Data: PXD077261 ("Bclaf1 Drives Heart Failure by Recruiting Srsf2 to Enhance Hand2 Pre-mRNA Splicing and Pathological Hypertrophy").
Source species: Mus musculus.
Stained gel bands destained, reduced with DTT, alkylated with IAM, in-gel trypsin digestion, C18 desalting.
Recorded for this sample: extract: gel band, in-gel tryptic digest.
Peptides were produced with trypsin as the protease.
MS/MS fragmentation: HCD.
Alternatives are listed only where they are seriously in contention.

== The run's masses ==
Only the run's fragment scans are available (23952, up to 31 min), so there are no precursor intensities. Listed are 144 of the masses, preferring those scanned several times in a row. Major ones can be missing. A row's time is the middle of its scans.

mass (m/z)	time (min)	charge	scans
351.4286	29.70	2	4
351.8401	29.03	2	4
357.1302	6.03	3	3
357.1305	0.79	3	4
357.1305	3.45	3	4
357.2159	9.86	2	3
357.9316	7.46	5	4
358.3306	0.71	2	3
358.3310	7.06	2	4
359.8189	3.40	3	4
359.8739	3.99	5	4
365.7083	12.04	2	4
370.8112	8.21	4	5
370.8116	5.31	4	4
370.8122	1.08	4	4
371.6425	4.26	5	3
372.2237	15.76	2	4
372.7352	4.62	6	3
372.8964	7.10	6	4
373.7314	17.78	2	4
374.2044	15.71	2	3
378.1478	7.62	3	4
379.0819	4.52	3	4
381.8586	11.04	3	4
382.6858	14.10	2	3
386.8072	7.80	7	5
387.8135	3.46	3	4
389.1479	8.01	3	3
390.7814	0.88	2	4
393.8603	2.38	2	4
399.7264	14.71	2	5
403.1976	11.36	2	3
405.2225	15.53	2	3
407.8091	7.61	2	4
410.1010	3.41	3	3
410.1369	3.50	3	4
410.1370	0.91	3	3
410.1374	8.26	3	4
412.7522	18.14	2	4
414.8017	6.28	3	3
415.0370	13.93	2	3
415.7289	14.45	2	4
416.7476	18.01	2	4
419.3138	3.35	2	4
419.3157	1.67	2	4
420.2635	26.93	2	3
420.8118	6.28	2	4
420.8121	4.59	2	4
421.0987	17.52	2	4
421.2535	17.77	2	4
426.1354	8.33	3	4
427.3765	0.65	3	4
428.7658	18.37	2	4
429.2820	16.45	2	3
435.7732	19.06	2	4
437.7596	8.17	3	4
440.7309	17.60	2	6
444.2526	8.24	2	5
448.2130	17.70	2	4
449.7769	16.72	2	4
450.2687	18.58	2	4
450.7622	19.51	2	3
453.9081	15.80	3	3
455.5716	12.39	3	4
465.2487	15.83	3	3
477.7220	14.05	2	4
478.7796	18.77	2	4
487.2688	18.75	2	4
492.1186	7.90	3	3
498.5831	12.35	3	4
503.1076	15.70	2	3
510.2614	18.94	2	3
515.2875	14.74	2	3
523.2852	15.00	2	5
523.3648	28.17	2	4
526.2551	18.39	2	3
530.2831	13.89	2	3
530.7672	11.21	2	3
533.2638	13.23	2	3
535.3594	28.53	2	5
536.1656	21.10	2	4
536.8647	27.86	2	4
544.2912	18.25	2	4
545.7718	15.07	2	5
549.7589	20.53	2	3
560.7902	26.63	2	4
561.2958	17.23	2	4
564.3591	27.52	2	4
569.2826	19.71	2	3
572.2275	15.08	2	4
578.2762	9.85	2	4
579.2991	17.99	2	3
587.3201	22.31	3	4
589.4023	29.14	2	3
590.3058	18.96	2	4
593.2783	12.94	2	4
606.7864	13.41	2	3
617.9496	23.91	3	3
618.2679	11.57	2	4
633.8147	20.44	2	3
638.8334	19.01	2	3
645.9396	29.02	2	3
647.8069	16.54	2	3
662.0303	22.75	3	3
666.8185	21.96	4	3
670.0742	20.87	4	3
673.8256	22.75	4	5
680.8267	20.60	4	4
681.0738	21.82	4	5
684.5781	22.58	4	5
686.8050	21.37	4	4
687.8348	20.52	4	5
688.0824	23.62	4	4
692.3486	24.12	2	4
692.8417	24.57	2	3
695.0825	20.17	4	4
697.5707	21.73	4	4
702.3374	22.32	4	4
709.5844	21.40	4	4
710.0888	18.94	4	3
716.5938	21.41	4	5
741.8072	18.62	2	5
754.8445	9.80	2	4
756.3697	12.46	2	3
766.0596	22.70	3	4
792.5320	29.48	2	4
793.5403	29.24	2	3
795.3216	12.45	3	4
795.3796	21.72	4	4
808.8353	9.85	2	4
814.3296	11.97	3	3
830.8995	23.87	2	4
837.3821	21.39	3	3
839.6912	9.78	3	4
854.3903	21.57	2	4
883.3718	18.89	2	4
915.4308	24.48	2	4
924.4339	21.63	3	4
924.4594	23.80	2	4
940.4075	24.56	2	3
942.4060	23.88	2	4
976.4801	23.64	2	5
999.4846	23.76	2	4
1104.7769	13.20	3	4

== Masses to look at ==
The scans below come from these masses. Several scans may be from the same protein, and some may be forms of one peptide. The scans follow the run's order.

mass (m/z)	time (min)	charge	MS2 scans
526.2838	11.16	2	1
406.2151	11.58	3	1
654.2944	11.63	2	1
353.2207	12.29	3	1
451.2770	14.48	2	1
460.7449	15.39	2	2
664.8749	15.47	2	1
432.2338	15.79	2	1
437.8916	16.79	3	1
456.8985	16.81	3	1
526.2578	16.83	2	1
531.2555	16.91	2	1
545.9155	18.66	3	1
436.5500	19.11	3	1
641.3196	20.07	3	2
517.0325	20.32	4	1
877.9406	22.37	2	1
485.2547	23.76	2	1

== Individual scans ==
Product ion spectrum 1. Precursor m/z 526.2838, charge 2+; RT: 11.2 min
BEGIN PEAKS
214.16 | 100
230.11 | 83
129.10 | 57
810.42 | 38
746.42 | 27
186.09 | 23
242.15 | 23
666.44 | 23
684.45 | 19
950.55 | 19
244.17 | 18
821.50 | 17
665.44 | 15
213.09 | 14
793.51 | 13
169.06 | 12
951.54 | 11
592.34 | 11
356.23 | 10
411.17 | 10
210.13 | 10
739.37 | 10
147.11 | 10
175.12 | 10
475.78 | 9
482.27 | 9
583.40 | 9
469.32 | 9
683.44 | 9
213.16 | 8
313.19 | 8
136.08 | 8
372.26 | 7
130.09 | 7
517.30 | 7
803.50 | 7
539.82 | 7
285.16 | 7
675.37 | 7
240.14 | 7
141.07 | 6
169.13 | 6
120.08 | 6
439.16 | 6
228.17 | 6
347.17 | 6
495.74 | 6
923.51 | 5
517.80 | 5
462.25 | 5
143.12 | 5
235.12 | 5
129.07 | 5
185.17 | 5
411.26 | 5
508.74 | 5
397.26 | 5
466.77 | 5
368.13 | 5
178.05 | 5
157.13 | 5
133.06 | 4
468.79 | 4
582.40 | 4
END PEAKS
Ions assigned:
147.11 → y1 +K
244.17 → y2 +P
372.26 → y3 +K
592.34 → y5 +GY
810.42 → y7 +AM[Oxidation]
923.51 → y8 +L
462.25 → y8(2+)
129.07 → b1 +[Carbamidomethyl]-A
242.15 → b2 +L
313.19 → b3 +A
129.10 → y1-18
130.09 → y1-17
746.42 → y7-64
214.16 → a2
368.13 → internal M[Oxidation]GY
439.16 → internal AM[Oxidation]GY
136.08 → immonium Y
Sequence: [Carbamidomethyl]-ALAM[Oxidation]GYKPK
Est. probability: 85%
Next best: n/a
Protein: Trifunctional enzyme subunit beta, mitochondrial (Hadhb, Q99JY0)

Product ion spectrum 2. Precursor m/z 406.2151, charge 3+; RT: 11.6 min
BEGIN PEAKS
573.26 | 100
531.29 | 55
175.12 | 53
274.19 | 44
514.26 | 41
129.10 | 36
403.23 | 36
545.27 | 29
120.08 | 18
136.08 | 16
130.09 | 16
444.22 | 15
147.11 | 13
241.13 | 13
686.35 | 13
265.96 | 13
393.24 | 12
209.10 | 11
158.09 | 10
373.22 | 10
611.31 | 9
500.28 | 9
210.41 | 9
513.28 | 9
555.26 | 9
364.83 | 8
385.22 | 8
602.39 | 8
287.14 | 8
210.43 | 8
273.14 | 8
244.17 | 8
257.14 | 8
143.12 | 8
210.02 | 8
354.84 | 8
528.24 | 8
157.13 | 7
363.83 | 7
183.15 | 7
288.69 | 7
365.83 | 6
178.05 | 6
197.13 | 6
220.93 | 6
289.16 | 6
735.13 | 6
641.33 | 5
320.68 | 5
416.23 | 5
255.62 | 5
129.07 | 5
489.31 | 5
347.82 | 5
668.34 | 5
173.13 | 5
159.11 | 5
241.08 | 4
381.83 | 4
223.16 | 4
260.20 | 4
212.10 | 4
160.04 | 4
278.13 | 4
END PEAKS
Ions assigned:
175.12 → y1 +R
531.29 → y4 +LDQ
158.09 → b2(2+) +WK
444.22 → b3 +E
573.26 → b4 +E
287.14 → b4(2+)
686.35 → b5 +L
513.28 → y4-18
514.26 → y4-17
257.14 → y4-18(2+)
555.26 → b4-18
278.13 → b4-18(2+)
668.34 → b5-18
416.23 → a3
545.27 → a4
Sequence: WKEELLDQR
Est. probability: 75%
Next best: n/a
Protein: S phase cyclin A-associated protein in the ER (Scaper, F8VQ70), if the peptide is right

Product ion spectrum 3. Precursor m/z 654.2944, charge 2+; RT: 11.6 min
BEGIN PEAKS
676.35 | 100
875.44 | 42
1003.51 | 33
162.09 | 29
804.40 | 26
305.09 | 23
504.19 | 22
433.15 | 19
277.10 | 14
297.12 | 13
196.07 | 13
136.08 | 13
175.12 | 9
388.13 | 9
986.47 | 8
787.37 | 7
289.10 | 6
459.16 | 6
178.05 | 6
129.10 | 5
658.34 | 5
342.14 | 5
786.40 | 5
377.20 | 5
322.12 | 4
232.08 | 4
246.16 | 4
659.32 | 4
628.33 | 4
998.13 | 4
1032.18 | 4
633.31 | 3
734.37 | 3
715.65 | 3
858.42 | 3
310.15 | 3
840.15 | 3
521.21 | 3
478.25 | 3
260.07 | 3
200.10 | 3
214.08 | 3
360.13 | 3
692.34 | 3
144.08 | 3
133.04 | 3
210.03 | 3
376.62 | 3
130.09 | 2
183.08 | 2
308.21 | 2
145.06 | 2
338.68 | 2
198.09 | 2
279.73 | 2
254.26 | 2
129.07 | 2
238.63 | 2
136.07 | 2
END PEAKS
Ions assigned:
175.12 → y1 +R
246.16 → y2 +A
377.20 → y3 +M
478.25 → y4 +T
676.35 → y6 +PT
338.68 → y6(2+)
875.44 → y8 +AQ
1003.51 → y9 +Q
145.06 → b1 +[Carbamidomethyl]-S
305.09 → b2 +C[Carbamidomethyl]
433.15 → b3 +Q
504.19 → b4 +A
658.34 → y6-18
659.32 → y6-17
786.40 → y7-18
787.37 → y7-17
858.42 → y8-17
986.47 → y9-17
277.10 → a2
200.10 → internal QA
289.10 → internal C[Carbamidomethyl]Q
360.13 → internal C[Carbamidomethyl]QA
133.04 → immonium C(cam)
Sequence: [Carbamidomethyl]-SC[Carbamidomethyl]QAQPTTMAR
Est. probability: 90%
Next best: n/a
Protein: Kappa-casein (CSN3, P02668, Bos taurus), a common contaminant

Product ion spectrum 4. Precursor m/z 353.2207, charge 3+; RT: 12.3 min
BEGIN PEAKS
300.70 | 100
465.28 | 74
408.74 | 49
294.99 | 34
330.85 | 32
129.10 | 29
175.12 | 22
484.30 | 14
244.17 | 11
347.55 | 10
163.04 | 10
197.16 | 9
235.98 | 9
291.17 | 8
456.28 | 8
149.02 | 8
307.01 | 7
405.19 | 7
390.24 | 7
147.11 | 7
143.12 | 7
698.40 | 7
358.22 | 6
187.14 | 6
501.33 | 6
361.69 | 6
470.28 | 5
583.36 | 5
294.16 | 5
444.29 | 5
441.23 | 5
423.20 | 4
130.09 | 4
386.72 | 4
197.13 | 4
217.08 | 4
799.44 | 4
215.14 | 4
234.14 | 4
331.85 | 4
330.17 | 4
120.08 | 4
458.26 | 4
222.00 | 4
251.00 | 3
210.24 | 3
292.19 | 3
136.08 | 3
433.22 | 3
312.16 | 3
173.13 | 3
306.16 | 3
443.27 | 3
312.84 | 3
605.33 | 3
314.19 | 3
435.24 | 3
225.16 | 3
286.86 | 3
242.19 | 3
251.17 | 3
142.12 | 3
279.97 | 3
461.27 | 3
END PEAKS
Ions assigned:
175.12 → y1 +R
501.33 → y4 +GIR
251.17 → y4(2+)
300.70 → y5(2+) +V
358.22 → y6(2+) +D
408.74 → y7(2+) +T
465.28 → y8(2+) +L
242.19 → b2 +KL
458.26 → b4 +TD
314.19 → y2-17
484.30 → y4-17
583.36 → y5-17
292.19 → y5-17(2+)
698.40 → y6-17
799.44 → y7-17
456.28 → y8-18(2+)
225.16 → b2-17
441.23 → b4-17
347.55 → parent-17(3+)
187.14 → internal LT-28
197.13 → internal LT-18
215.14 → internal LT
217.08 → internal TD
312.16 → internal LTD-18
330.17 → internal LTD
Sequence: KLTDVGIRR
Est. probability: 99%
Next best: n/a
Protein: Long-chain specific acyl-CoA dehydrogenase, mitochondrial (Acadl, P51174)

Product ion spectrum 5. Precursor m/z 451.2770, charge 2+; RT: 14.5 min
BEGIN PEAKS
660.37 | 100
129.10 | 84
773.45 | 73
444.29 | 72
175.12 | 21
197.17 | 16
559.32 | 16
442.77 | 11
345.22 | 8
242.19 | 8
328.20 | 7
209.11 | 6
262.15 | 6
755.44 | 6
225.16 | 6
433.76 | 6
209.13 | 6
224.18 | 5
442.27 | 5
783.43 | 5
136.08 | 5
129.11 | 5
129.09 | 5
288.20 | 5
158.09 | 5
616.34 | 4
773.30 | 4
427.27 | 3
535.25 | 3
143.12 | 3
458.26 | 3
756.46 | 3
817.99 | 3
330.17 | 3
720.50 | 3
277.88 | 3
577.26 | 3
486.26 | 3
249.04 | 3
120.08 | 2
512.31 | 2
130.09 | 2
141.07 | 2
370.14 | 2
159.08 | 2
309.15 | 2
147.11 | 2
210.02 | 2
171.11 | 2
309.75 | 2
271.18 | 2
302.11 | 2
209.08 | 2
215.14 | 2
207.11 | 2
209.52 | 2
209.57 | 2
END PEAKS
Relative to scan 4, this peptide measures about 156.10 Da lighter. The peaks in common include scan 4's b2, b4 and y1. Shifted by that mass: scan 4's y4 to 345.22 (y3 here).
Ions assigned:
175.12 → y1 +R
288.20 → y2 +I
345.22 → y3 +G
444.29 → y4 +V
559.32 → y5 +D
660.37 → y6 +T
773.45 → y7 +L
242.19 → b2 +KL
458.26 → b4 +TD
158.09 → y1-17
271.18 → y2-17
328.20 → y3-17
427.27 → y4-17
755.44 → y7-18
224.18 → b2-18
225.16 → b2-17
442.27 → parent-18(2+)
442.77 → parent-17(2+)
143.12 → internal GI-28
171.11 → internal GI
215.14 → internal LT
330.17 → internal LTD
129.11 → immonium R
Sequence: KLTDVGIR
Est. probability: 99%
Next best: n/a
Protein: Long-chain specific acyl-CoA dehydrogenase, mitochondrial (Acadl, P51174)

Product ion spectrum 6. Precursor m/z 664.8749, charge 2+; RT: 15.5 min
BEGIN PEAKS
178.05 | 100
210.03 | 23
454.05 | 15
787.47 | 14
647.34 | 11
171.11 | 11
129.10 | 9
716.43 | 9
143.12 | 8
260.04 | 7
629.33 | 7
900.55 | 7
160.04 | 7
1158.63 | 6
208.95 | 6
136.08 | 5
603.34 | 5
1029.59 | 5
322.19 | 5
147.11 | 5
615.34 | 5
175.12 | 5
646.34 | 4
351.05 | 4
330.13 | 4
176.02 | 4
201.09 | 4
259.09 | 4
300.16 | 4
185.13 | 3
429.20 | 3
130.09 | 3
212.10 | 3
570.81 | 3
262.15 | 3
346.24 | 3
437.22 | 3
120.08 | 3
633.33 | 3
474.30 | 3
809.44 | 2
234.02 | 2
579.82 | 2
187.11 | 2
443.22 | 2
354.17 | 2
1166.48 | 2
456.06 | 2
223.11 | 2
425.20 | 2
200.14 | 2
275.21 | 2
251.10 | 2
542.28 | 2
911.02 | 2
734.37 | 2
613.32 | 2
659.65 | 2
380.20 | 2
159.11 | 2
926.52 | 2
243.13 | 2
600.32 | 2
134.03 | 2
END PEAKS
Ions assigned:
147.11 → y1 +K
275.21 → y2 +K
346.24 → y3 +A
474.30 → y4 +Q
603.34 → y5 +E
716.43 → y6 +L
787.47 → y7 +A
900.55 → y8 +L
1029.59 → y9 +E
1158.63 → y10 +E
579.82 → y10(2+)
615.34 → y11(2+) +A
171.11 → b2 +VA
300.16 → b3 +E
429.20 → b4 +E
542.28 → b5 +L
613.32 → b6 +A
129.10 → y1-18
130.09 → y1-17
570.81 → y10-18(2+)
143.12 → a2
330.13 → internal AEE
Sequence: VAEELALEQAKK
Est. probability: 99%
Next best: n/a
Protein: MICOS complex subunit Mic19 (Chchd3, Q9CRB9)

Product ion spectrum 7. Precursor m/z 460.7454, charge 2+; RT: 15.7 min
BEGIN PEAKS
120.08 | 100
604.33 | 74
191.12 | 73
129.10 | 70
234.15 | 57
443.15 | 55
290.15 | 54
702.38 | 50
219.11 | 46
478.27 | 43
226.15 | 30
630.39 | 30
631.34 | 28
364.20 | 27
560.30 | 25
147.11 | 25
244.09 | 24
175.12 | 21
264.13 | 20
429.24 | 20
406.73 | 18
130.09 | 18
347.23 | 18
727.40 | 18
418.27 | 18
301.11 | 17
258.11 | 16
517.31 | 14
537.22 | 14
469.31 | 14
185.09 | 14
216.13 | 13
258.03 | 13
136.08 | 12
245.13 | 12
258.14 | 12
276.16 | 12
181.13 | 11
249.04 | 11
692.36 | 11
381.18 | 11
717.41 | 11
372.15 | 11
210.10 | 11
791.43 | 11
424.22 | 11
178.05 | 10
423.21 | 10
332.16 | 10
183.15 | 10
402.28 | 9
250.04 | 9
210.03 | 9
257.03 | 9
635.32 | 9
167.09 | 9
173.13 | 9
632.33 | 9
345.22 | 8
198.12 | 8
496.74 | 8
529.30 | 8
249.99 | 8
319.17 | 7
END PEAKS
Ions assigned:
147.11 → y1 +K
560.30 → y5
631.34 → y6 +A
702.38 → y7 +A
219.11 → b2 +AF
290.15 → b3 +A
129.10 → y1-18
130.09 → y1-17
191.12 → a2
301.11 → internal GAD[Carbamidomethyl]
372.15 → internal AGAD[Carbamidomethyl]
120.08 → immonium F
Sequence: AFAAGAD[Carbamidomethyl]IK
Est. probability: 55%
Next best: n/a
Protein: Enoyl-CoA hydratase, mitochondrial (Echs1, Q8BH95), if the peptide is right

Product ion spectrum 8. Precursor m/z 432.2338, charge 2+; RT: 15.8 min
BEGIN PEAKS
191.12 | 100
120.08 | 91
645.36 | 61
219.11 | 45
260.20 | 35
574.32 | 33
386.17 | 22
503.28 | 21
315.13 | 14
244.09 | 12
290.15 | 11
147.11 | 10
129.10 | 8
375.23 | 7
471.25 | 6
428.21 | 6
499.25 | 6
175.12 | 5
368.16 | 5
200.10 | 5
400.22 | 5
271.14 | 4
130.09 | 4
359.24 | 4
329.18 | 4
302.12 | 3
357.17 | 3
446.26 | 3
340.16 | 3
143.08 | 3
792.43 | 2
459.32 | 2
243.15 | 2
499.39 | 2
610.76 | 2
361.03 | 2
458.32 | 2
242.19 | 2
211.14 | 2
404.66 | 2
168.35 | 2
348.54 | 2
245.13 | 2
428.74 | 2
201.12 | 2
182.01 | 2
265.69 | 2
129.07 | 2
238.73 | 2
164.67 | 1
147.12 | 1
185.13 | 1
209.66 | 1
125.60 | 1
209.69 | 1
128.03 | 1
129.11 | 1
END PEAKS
Ions assigned:
147.11 → y1 +K
260.20 → y2 +I
375.23 → y3 +D
446.26 → y4 +A
503.28 → y5 +G
574.32 → y6 +A
645.36 → y7 +A
792.43 → y8 +F
219.11 → b2 +AF
290.15 → b3 +A
129.10 → y1-18
130.09 → y1-17
242.19 → y2-18
191.12 → a2
129.07 → internal AG
143.08 → internal AA
200.10 → internal AAG
244.09 → internal GAD
271.14 → internal AAGA
315.13 → internal AGAD
120.08 → immonium F
Sequence: AFAAGADIK
Est. probability: 99%
Next best: n/a
Protein: Enoyl-CoA hydratase, mitochondrial (Echs1, Q8BH95)

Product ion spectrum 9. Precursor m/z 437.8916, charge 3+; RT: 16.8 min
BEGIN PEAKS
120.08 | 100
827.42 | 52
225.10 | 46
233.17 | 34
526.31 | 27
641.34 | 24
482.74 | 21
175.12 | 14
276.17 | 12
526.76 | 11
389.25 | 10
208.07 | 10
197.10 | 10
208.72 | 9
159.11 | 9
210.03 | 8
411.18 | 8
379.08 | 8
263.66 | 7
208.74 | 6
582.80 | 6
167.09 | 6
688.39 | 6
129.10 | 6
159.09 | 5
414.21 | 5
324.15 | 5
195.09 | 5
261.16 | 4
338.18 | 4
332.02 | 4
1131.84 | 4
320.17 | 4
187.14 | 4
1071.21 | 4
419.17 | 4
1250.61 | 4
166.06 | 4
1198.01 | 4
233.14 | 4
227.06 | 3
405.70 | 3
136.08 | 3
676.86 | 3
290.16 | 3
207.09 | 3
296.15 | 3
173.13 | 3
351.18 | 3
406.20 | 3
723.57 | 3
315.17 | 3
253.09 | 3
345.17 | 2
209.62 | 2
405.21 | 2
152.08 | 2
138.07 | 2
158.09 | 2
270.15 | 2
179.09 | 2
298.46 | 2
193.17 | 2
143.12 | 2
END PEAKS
Ions assigned:
175.12 → y1 +R
276.17 → y2 +T
389.25 → y3 +I
526.31 → y4 +H
263.66 → y4(2+)
641.34 → y5 +D
827.42 → y6 +W
414.21 → y6(2+)
482.74 → y7(2+) +H
351.18 → y8(3+) +S
582.80 → y9(2+) +L
261.16 → b2 +FL
158.09 → y1-17
405.21 → y6-18(2+)
405.70 → y6-17(2+)
233.17 → a2
197.10 → internal SH-28
207.09 → internal SH-18
225.10 → internal SH
253.09 → internal DH
296.15 → internal HW-28
320.17 → internal LSH-18
324.15 → internal HW
338.18 → internal LSH
411.18 → internal SHW
120.08 → immonium F
159.09 → immonium W
Sequence: FLSHWDHITR
Est. probability: 99%
Next best: n/a
Protein: Enoyl-CoA hydratase, mitochondrial (Echs1, Q8BH95)

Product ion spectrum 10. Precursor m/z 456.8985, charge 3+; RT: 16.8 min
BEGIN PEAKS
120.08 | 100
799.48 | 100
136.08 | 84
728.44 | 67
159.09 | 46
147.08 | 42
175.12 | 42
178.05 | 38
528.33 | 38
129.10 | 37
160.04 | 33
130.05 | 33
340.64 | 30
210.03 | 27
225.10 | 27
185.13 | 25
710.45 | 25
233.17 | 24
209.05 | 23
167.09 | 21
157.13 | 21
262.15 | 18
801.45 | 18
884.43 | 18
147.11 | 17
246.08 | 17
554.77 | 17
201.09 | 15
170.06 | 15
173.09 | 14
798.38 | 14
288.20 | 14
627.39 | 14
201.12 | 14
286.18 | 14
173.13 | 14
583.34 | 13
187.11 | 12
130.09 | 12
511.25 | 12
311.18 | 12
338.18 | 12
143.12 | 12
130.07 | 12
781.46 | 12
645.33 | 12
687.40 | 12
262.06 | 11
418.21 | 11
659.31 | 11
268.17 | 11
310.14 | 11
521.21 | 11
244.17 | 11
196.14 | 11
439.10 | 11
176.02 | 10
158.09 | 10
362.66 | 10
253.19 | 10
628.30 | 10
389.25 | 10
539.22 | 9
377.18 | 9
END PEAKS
Compared with scan 9, this peptide measures about 57.02 Da heavier. Recurring here: that scan's y1 and y3. Shifted by that mass, divided by the ion's charge: that scan's y4 to 583.34, y6 to 884.43, y7(2+) to 511.25.
Ions assigned:
175.12 → y1 +R
389.25 → y3 +IT
583.34 → y4 +H[Carbamidomethyl]
884.43 → y6 +WD
511.25 → y7(2+) +H
554.77 → y8(2+) +S
158.09 → y1-17
233.17 → a2
338.18 → internal LSH
120.08 → immonium F
159.09 → immonium W
Sequence: FLSHWDH[Carbamidomethyl]ITR
Est. probability: 70%
Next best: n/a
Protein: Enoyl-CoA hydratase, mitochondrial (Echs1, Q8BH95), if the peptide is right

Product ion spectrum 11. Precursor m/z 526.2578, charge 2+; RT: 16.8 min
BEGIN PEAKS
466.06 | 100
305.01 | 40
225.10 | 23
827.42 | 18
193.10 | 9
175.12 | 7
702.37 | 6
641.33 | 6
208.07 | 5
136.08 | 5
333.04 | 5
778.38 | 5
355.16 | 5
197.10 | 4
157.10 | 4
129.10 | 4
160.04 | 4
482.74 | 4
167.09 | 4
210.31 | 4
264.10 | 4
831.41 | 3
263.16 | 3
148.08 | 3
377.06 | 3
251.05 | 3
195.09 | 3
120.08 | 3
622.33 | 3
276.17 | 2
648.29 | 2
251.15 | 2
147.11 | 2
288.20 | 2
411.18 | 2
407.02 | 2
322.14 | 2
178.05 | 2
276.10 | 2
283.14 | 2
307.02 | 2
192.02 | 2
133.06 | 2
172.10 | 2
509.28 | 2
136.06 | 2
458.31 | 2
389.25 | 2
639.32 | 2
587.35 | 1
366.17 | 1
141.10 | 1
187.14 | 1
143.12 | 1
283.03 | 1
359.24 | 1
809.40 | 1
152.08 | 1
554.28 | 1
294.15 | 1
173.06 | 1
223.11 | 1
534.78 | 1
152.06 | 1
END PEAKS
Against scan 9, the neutral mass is about 260.15 Da lighter. The peaks in common include that scan's y1, y2, y3, y5, y6 and y7(2+).
Ions assigned:
175.12 → y1 +R
276.17 → y2 +T
389.25 → y3 +I
641.33 → y5 +DH
827.42 → y6 +W
482.74 → y7(2+) +H
225.10 → b2 +SH
411.18 → b3 +W
509.28 → y4-17
809.40 → y6-18
197.10 → a2
Sequence: SHWDHITR
Est. probability: 99%
Next best: n/a
Protein: Enoyl-CoA hydratase, mitochondrial (Echs1, Q8BH95)

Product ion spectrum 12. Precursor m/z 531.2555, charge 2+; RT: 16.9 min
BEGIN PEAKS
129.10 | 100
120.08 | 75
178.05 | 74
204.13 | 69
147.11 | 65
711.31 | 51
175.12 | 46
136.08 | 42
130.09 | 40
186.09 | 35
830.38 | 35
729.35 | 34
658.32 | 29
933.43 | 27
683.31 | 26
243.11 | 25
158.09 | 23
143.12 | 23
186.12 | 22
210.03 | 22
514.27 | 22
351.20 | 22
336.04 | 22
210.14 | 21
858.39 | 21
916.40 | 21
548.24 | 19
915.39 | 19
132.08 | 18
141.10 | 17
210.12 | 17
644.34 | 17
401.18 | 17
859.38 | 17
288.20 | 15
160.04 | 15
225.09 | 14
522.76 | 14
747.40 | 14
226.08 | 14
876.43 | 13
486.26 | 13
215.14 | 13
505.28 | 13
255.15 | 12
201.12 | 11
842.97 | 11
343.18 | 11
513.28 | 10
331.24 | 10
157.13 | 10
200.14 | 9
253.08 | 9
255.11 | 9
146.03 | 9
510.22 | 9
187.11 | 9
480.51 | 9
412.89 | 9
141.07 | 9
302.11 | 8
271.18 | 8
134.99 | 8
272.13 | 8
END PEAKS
Ions assigned:
147.11 → y1 +K
204.13 → y2 +G
351.20 → y3 +F
514.27 → y4 +Y
401.18 → b3 +ERD
548.24 → b4 +F
711.31 → b5 +Y
858.39 → b6 +F
915.39 → b7 +G
129.10 → y1-18
130.09 → y1-17
186.12 → y2-18
187.11 → y2-17
683.31 → a5
830.38 → a6
120.08 → immonium F
136.08 → immonium Y
916.40 → b7 M+1
Sequence: ERDFYFGK
Est. probability: 98%
Next best: n/a
Protein: Microtubule-associated protein RP/EB family member 1 (Mapre1, Q61166) (or a close relative)

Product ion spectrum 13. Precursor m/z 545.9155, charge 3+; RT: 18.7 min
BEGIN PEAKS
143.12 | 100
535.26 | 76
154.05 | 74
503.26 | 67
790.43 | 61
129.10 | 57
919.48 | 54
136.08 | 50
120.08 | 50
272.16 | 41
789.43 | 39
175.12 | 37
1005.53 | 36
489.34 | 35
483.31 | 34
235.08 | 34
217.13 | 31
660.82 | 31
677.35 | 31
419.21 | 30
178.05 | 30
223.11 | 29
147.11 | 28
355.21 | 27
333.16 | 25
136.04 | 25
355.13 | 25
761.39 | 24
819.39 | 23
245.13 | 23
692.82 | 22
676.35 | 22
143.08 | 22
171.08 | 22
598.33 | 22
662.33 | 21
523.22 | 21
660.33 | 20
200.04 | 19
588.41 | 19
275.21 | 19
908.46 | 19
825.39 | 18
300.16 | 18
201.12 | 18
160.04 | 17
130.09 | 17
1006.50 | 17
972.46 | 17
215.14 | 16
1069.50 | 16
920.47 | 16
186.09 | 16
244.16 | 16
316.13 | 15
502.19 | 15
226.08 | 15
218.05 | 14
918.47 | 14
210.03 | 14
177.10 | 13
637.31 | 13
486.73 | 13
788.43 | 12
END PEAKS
Ions assigned:
175.12 → y1 +R
419.21 → y3 +PM[Oxidation]
662.33 → y5 +DK
825.39 → y6 +Y
972.46 → y7 +F
486.73 → y7(2+)
1069.50 → y8 +P
535.26 → y8(2+)
637.31 → y10(2+) +GF
235.08 → b2 +SM[Oxidation]
355.21 → y3-64
483.31 → y4-64
598.33 → y5-64
761.39 → y6-64
908.46 → y7-64
503.26 → y8-64(2+)
692.82 → y11-17(2+)
171.08 → b2-64
333.16 → internal QGF
523.22 → internal PFYD
120.08 → immonium F
136.08 → immonium Y
Sequence: SM[Oxidation]QGFPFYDKPM[Oxidation]R
Est. probability: 99%
Next best: n/a
Protein: U1 small nuclear ribonucleoprotein A (Snrpa, Q62189)

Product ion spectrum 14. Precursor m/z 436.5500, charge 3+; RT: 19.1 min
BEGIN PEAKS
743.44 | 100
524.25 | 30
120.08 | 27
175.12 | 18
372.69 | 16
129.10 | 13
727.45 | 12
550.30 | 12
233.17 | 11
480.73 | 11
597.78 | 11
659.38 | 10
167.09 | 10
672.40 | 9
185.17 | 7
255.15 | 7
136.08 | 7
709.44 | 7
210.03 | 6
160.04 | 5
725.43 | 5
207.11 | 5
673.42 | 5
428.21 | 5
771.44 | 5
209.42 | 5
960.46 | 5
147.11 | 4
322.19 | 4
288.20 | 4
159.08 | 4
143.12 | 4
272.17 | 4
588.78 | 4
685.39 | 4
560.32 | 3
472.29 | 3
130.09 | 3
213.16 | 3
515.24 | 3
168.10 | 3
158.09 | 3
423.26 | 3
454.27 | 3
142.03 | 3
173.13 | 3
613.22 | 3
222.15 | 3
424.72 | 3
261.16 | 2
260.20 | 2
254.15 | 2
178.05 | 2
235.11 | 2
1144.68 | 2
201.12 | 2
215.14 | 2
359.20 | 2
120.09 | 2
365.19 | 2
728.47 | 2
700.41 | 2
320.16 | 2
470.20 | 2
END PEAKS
Ions assigned:
175.12 → y1 +R
322.19 → y2 +F
550.30 → y4 +DI
372.69 → y5(2+) +H[Carbamidomethyl]
960.46 → y7 +SE
480.73 → y7(2+)
524.25 → y8(2+) +S
597.78 → y9(2+) +F
261.16 → b2 +IF
158.09 → y1-17
428.21 → y6-18(2+)
515.24 → y8-18(2+)
588.78 → y9-18(2+)
233.17 → a2
120.08 → immonium F
Sequence: IFSSEH[Carbamidomethyl]DIFR
Est. probability: 75%
Next best: n/a
Protein: Long-chain specific acyl-CoA dehydrogenase, mitochondrial (Acadl, P51174), if the peptide is right

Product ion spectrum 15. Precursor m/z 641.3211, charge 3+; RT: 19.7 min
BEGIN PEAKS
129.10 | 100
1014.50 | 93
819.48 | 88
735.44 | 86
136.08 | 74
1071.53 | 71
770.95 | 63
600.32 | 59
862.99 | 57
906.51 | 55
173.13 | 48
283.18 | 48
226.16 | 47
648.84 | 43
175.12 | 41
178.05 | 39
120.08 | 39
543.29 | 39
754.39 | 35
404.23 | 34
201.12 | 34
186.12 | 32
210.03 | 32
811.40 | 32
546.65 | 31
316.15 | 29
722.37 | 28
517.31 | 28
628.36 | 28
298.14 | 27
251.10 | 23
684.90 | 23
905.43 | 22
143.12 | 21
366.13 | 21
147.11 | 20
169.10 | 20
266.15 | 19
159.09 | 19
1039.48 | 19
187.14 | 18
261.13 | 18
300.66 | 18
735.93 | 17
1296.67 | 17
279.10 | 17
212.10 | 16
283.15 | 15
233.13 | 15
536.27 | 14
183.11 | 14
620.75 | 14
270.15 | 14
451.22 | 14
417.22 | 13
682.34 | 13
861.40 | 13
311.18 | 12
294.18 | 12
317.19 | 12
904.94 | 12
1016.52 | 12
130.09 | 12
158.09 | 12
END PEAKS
Ions assigned:
175.12 → y1 +R
317.19 → y3 +AA
600.32 → y5 +PE[Carbamidomethyl]
300.66 → y5(2+)
811.40 → y7 +PN
1071.53 → y9 +PY
536.27 → y9(2+)
1296.67 → y11 +PK
648.84 → y11(2+)
722.37 → y12(2+) +F
904.94 → y15(2+) +SDY
201.12 → b2 +LS
316.15 → b3 +D
158.09 → y1-17
183.11 → b2-18
298.14 → b3-18
417.22 → b7-18(2+)
173.13 → a2
366.13 → internal SDY
120.08 → immonium F
136.08 → immonium Y
905.43 → y15(2+) M+1
Sequence: LSDYFPKPYPNPE[Carbamidomethyl]AAR
Est. probability: 55%
Next best: LSDYFPK[Carbamidomethyl]PYPNPEAAR (confidence 5%)
Protein: Cytochrome c1, heme protein, mitochondrial (Cyc1, Q9D0M3), if the peptide is right

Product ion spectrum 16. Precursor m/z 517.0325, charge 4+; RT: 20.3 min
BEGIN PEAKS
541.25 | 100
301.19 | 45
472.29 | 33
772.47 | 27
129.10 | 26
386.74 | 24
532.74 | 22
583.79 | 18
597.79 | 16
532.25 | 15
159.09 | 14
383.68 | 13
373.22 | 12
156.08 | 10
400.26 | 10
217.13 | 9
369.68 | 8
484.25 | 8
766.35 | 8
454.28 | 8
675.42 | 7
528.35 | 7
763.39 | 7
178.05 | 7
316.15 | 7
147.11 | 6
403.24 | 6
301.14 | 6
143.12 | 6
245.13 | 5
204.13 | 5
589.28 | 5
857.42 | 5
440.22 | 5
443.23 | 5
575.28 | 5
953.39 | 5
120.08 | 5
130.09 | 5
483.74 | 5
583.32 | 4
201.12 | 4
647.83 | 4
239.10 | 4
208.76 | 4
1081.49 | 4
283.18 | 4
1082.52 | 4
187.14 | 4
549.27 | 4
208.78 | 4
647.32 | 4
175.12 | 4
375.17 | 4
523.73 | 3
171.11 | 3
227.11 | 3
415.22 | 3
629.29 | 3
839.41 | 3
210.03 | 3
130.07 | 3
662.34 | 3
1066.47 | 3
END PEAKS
Ions assigned:
147.11 → y1 +K
204.13 → y2 +G
301.19 → y3 +P
400.26 → y4 +V
528.35 → y5 +K
675.42 → y6 +F
772.47 → y7 +P
386.74 → y7(2+)
443.23 → b4
629.29 → b6 +EG
766.35 → b7 +H
383.68 → b7(2+)
440.22 → b8(2+) +L
483.74 → b9(2+) +S
1081.49 → b10 +D
541.25 → b10(2+)
597.79 → b11(2+) +I
647.32 → b12(2+) +V
129.10 → y1-18
130.09 → y1-17
283.18 → y3-18
375.17 → b7-17(2+)
532.25 → b10-18(2+)
532.74 → b10-17(2+)
589.28 → b11-17(2+)
201.12 → internal LS
217.13 → internal PF-28
245.13 → internal PF
316.15 → internal LSD
373.22 → internal PFK
415.22 → internal SDIV
472.29 → internal VPFK
120.08 → immonium F
647.83 → b12(2+) M+1
Sequence: KAQDEGHLSDIVPFKVPGK
Est. probability: 99%
Next best: n/a
Protein: Trifunctional enzyme subunit beta, mitochondrial (Hadhb, Q99JY0)

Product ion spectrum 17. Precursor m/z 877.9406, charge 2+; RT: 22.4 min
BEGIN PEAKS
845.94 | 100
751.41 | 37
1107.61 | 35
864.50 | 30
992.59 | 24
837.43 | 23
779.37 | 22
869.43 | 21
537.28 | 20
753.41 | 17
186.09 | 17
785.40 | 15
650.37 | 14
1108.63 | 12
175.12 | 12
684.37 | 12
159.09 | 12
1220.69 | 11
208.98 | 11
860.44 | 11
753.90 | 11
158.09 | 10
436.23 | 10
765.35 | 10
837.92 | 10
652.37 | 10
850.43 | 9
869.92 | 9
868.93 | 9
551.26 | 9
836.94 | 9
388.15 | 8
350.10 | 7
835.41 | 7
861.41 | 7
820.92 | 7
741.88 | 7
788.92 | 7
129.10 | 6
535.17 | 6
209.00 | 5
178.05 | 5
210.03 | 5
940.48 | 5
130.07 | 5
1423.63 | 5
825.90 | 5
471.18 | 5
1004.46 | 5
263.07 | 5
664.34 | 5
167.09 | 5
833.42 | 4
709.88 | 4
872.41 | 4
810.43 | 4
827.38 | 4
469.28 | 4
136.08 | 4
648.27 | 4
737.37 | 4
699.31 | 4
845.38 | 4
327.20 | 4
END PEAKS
Ions assigned:
175.12 → y1 +R
436.23 → y3 +FN
537.28 → y4 +T
650.37 → y5 +L
751.41 → y6 +T
864.50 → y7 +L
992.59 → y8 +K
1107.61 → y9 +D
1220.69 → y10 +I
684.37 → y11(2+) +M[Oxidation]
741.88 → y12(2+) +D
785.40 → y13(2+) +S
820.92 → y14(2+) +A
186.09 → b2 +NA
388.15 → b4 +SD
535.17 → b5 +M[Oxidation]
648.27 → b6 +I
1004.46 → b9 +DKL
652.37 → y11-64(2+)
709.88 → y12-64(2+)
753.41 → y13-64(2+)
788.92 → y14-64(2+)
471.18 → b5-64
940.48 → b9-64
158.09 → a2
845.94 → parent-64(2+)
868.93 → parent-18(2+)
869.43 → parent-17(2+)
263.07 → internal DM[Oxidation]
350.10 → internal SDM[Oxidation]
Sequence: NASDM[Oxidation]IDKLTLTFNR
Est. probability: 99%
Next best: n/a
Protein: ATP synthase F(1) complex subunit gamma, mitochondrial (Atp5f1c, Q91VR2)

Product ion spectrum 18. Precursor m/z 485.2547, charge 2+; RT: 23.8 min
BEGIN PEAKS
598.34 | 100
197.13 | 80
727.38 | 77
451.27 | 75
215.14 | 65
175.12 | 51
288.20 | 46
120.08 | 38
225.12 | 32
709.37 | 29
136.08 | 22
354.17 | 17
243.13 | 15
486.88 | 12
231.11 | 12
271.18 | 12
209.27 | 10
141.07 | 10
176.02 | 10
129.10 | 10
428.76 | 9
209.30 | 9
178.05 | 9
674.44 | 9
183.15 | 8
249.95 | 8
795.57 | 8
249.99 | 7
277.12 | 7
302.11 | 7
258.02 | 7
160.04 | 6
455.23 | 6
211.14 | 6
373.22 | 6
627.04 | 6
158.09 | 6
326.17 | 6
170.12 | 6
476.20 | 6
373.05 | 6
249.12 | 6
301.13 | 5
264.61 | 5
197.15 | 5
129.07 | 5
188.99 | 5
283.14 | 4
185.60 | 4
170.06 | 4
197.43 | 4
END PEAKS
Ions assigned:
175.12 → y1 +R
288.20 → y2 +L
451.27 → y3 +Y
598.34 → y4 +F
727.38 → y5 +E
243.13 → b2 +EL
158.09 → y1-17
271.18 → y2-17
709.37 → y5-18
225.12 → b2-18
354.17 → b3-18
215.14 → a2
249.12 → internal EF-28
277.12 → internal EF
120.08 → immonium F
136.08 → immonium Y
Sequence: ELEFYLR
Est. probability: 90%
Next best: n/a
Protein: Small ribosomal subunit protein eS8 (Rps8, P62242)

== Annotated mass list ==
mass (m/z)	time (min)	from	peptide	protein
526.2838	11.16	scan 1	[Carbamidomethyl]-ALAM[Oxidation]GYKPK	Hadhb
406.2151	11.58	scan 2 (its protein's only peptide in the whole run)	WKEELLDQR (uncertain)	Scaper, if the peptide is right (rests on one peptide)
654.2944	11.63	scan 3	[Carbamidomethyl]-SC[Carbamidomethyl]QAQPTTMAR	CSN3 of Bos taurus, a contaminant
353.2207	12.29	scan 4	KLTDVGIRR	Acadl
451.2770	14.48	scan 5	KLTDVGIR	Acadl
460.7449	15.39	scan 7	AFAAGAD[Carbamidomethyl]IK (uncertain)	Echs1, if the peptide is right
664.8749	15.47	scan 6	VAEELALEQAKK	Chchd3
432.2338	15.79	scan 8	AFAAGADIK	Echs1
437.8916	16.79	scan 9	FLSHWDHITR	Echs1
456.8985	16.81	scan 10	FLSHWDH[Carbamidomethyl]ITR (uncertain)	Echs1, if the peptide is right
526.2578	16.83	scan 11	SHWDHITR	Echs1
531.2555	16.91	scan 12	ERDFYFGK	Mapre1 (or a close relative)
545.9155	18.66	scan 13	SM[Oxidation]QGFPFYDKPM[Oxidation]R	Snrpa
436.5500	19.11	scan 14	IFSSEH[Carbamidomethyl]DIFR (uncertain)	Acadl, if the peptide is right
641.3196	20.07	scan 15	LSDYFPKPYPNPE[Carbamidomethyl]AAR (uncertain)	Cyc1, if the peptide is right
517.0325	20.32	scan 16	KAQDEGHLSDIVPFKVPGK	Hadhb
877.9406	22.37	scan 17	NASDM[Oxidation]IDKLTLTFNR	Atp5f1c
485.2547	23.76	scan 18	ELEFYLR	Rps8

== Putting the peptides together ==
- Scans 1 and 16: 2 peptides of Trifunctional enzyme subunit beta, mitochondrial (Hadhb, Q99JY0). These scans cover residues 255-273 and 327-335 of its 475 residues.
- Scans 4 and 5: 2 peptides of Long-chain specific acyl-CoA dehydrogenase, mitochondrial (Acadl, P51174). These scans cover residues 43-51 of its 430 residues. Scan 14 may belong here too.
- Scans 8, 9 and 11: 3 peptides of Enoyl-CoA hydratase, mitochondrial (Echs1, Q8BH95). These scans cover residues 93-101 and 116-125 of its 290 residues. Scans 7 and 10 may belong here too.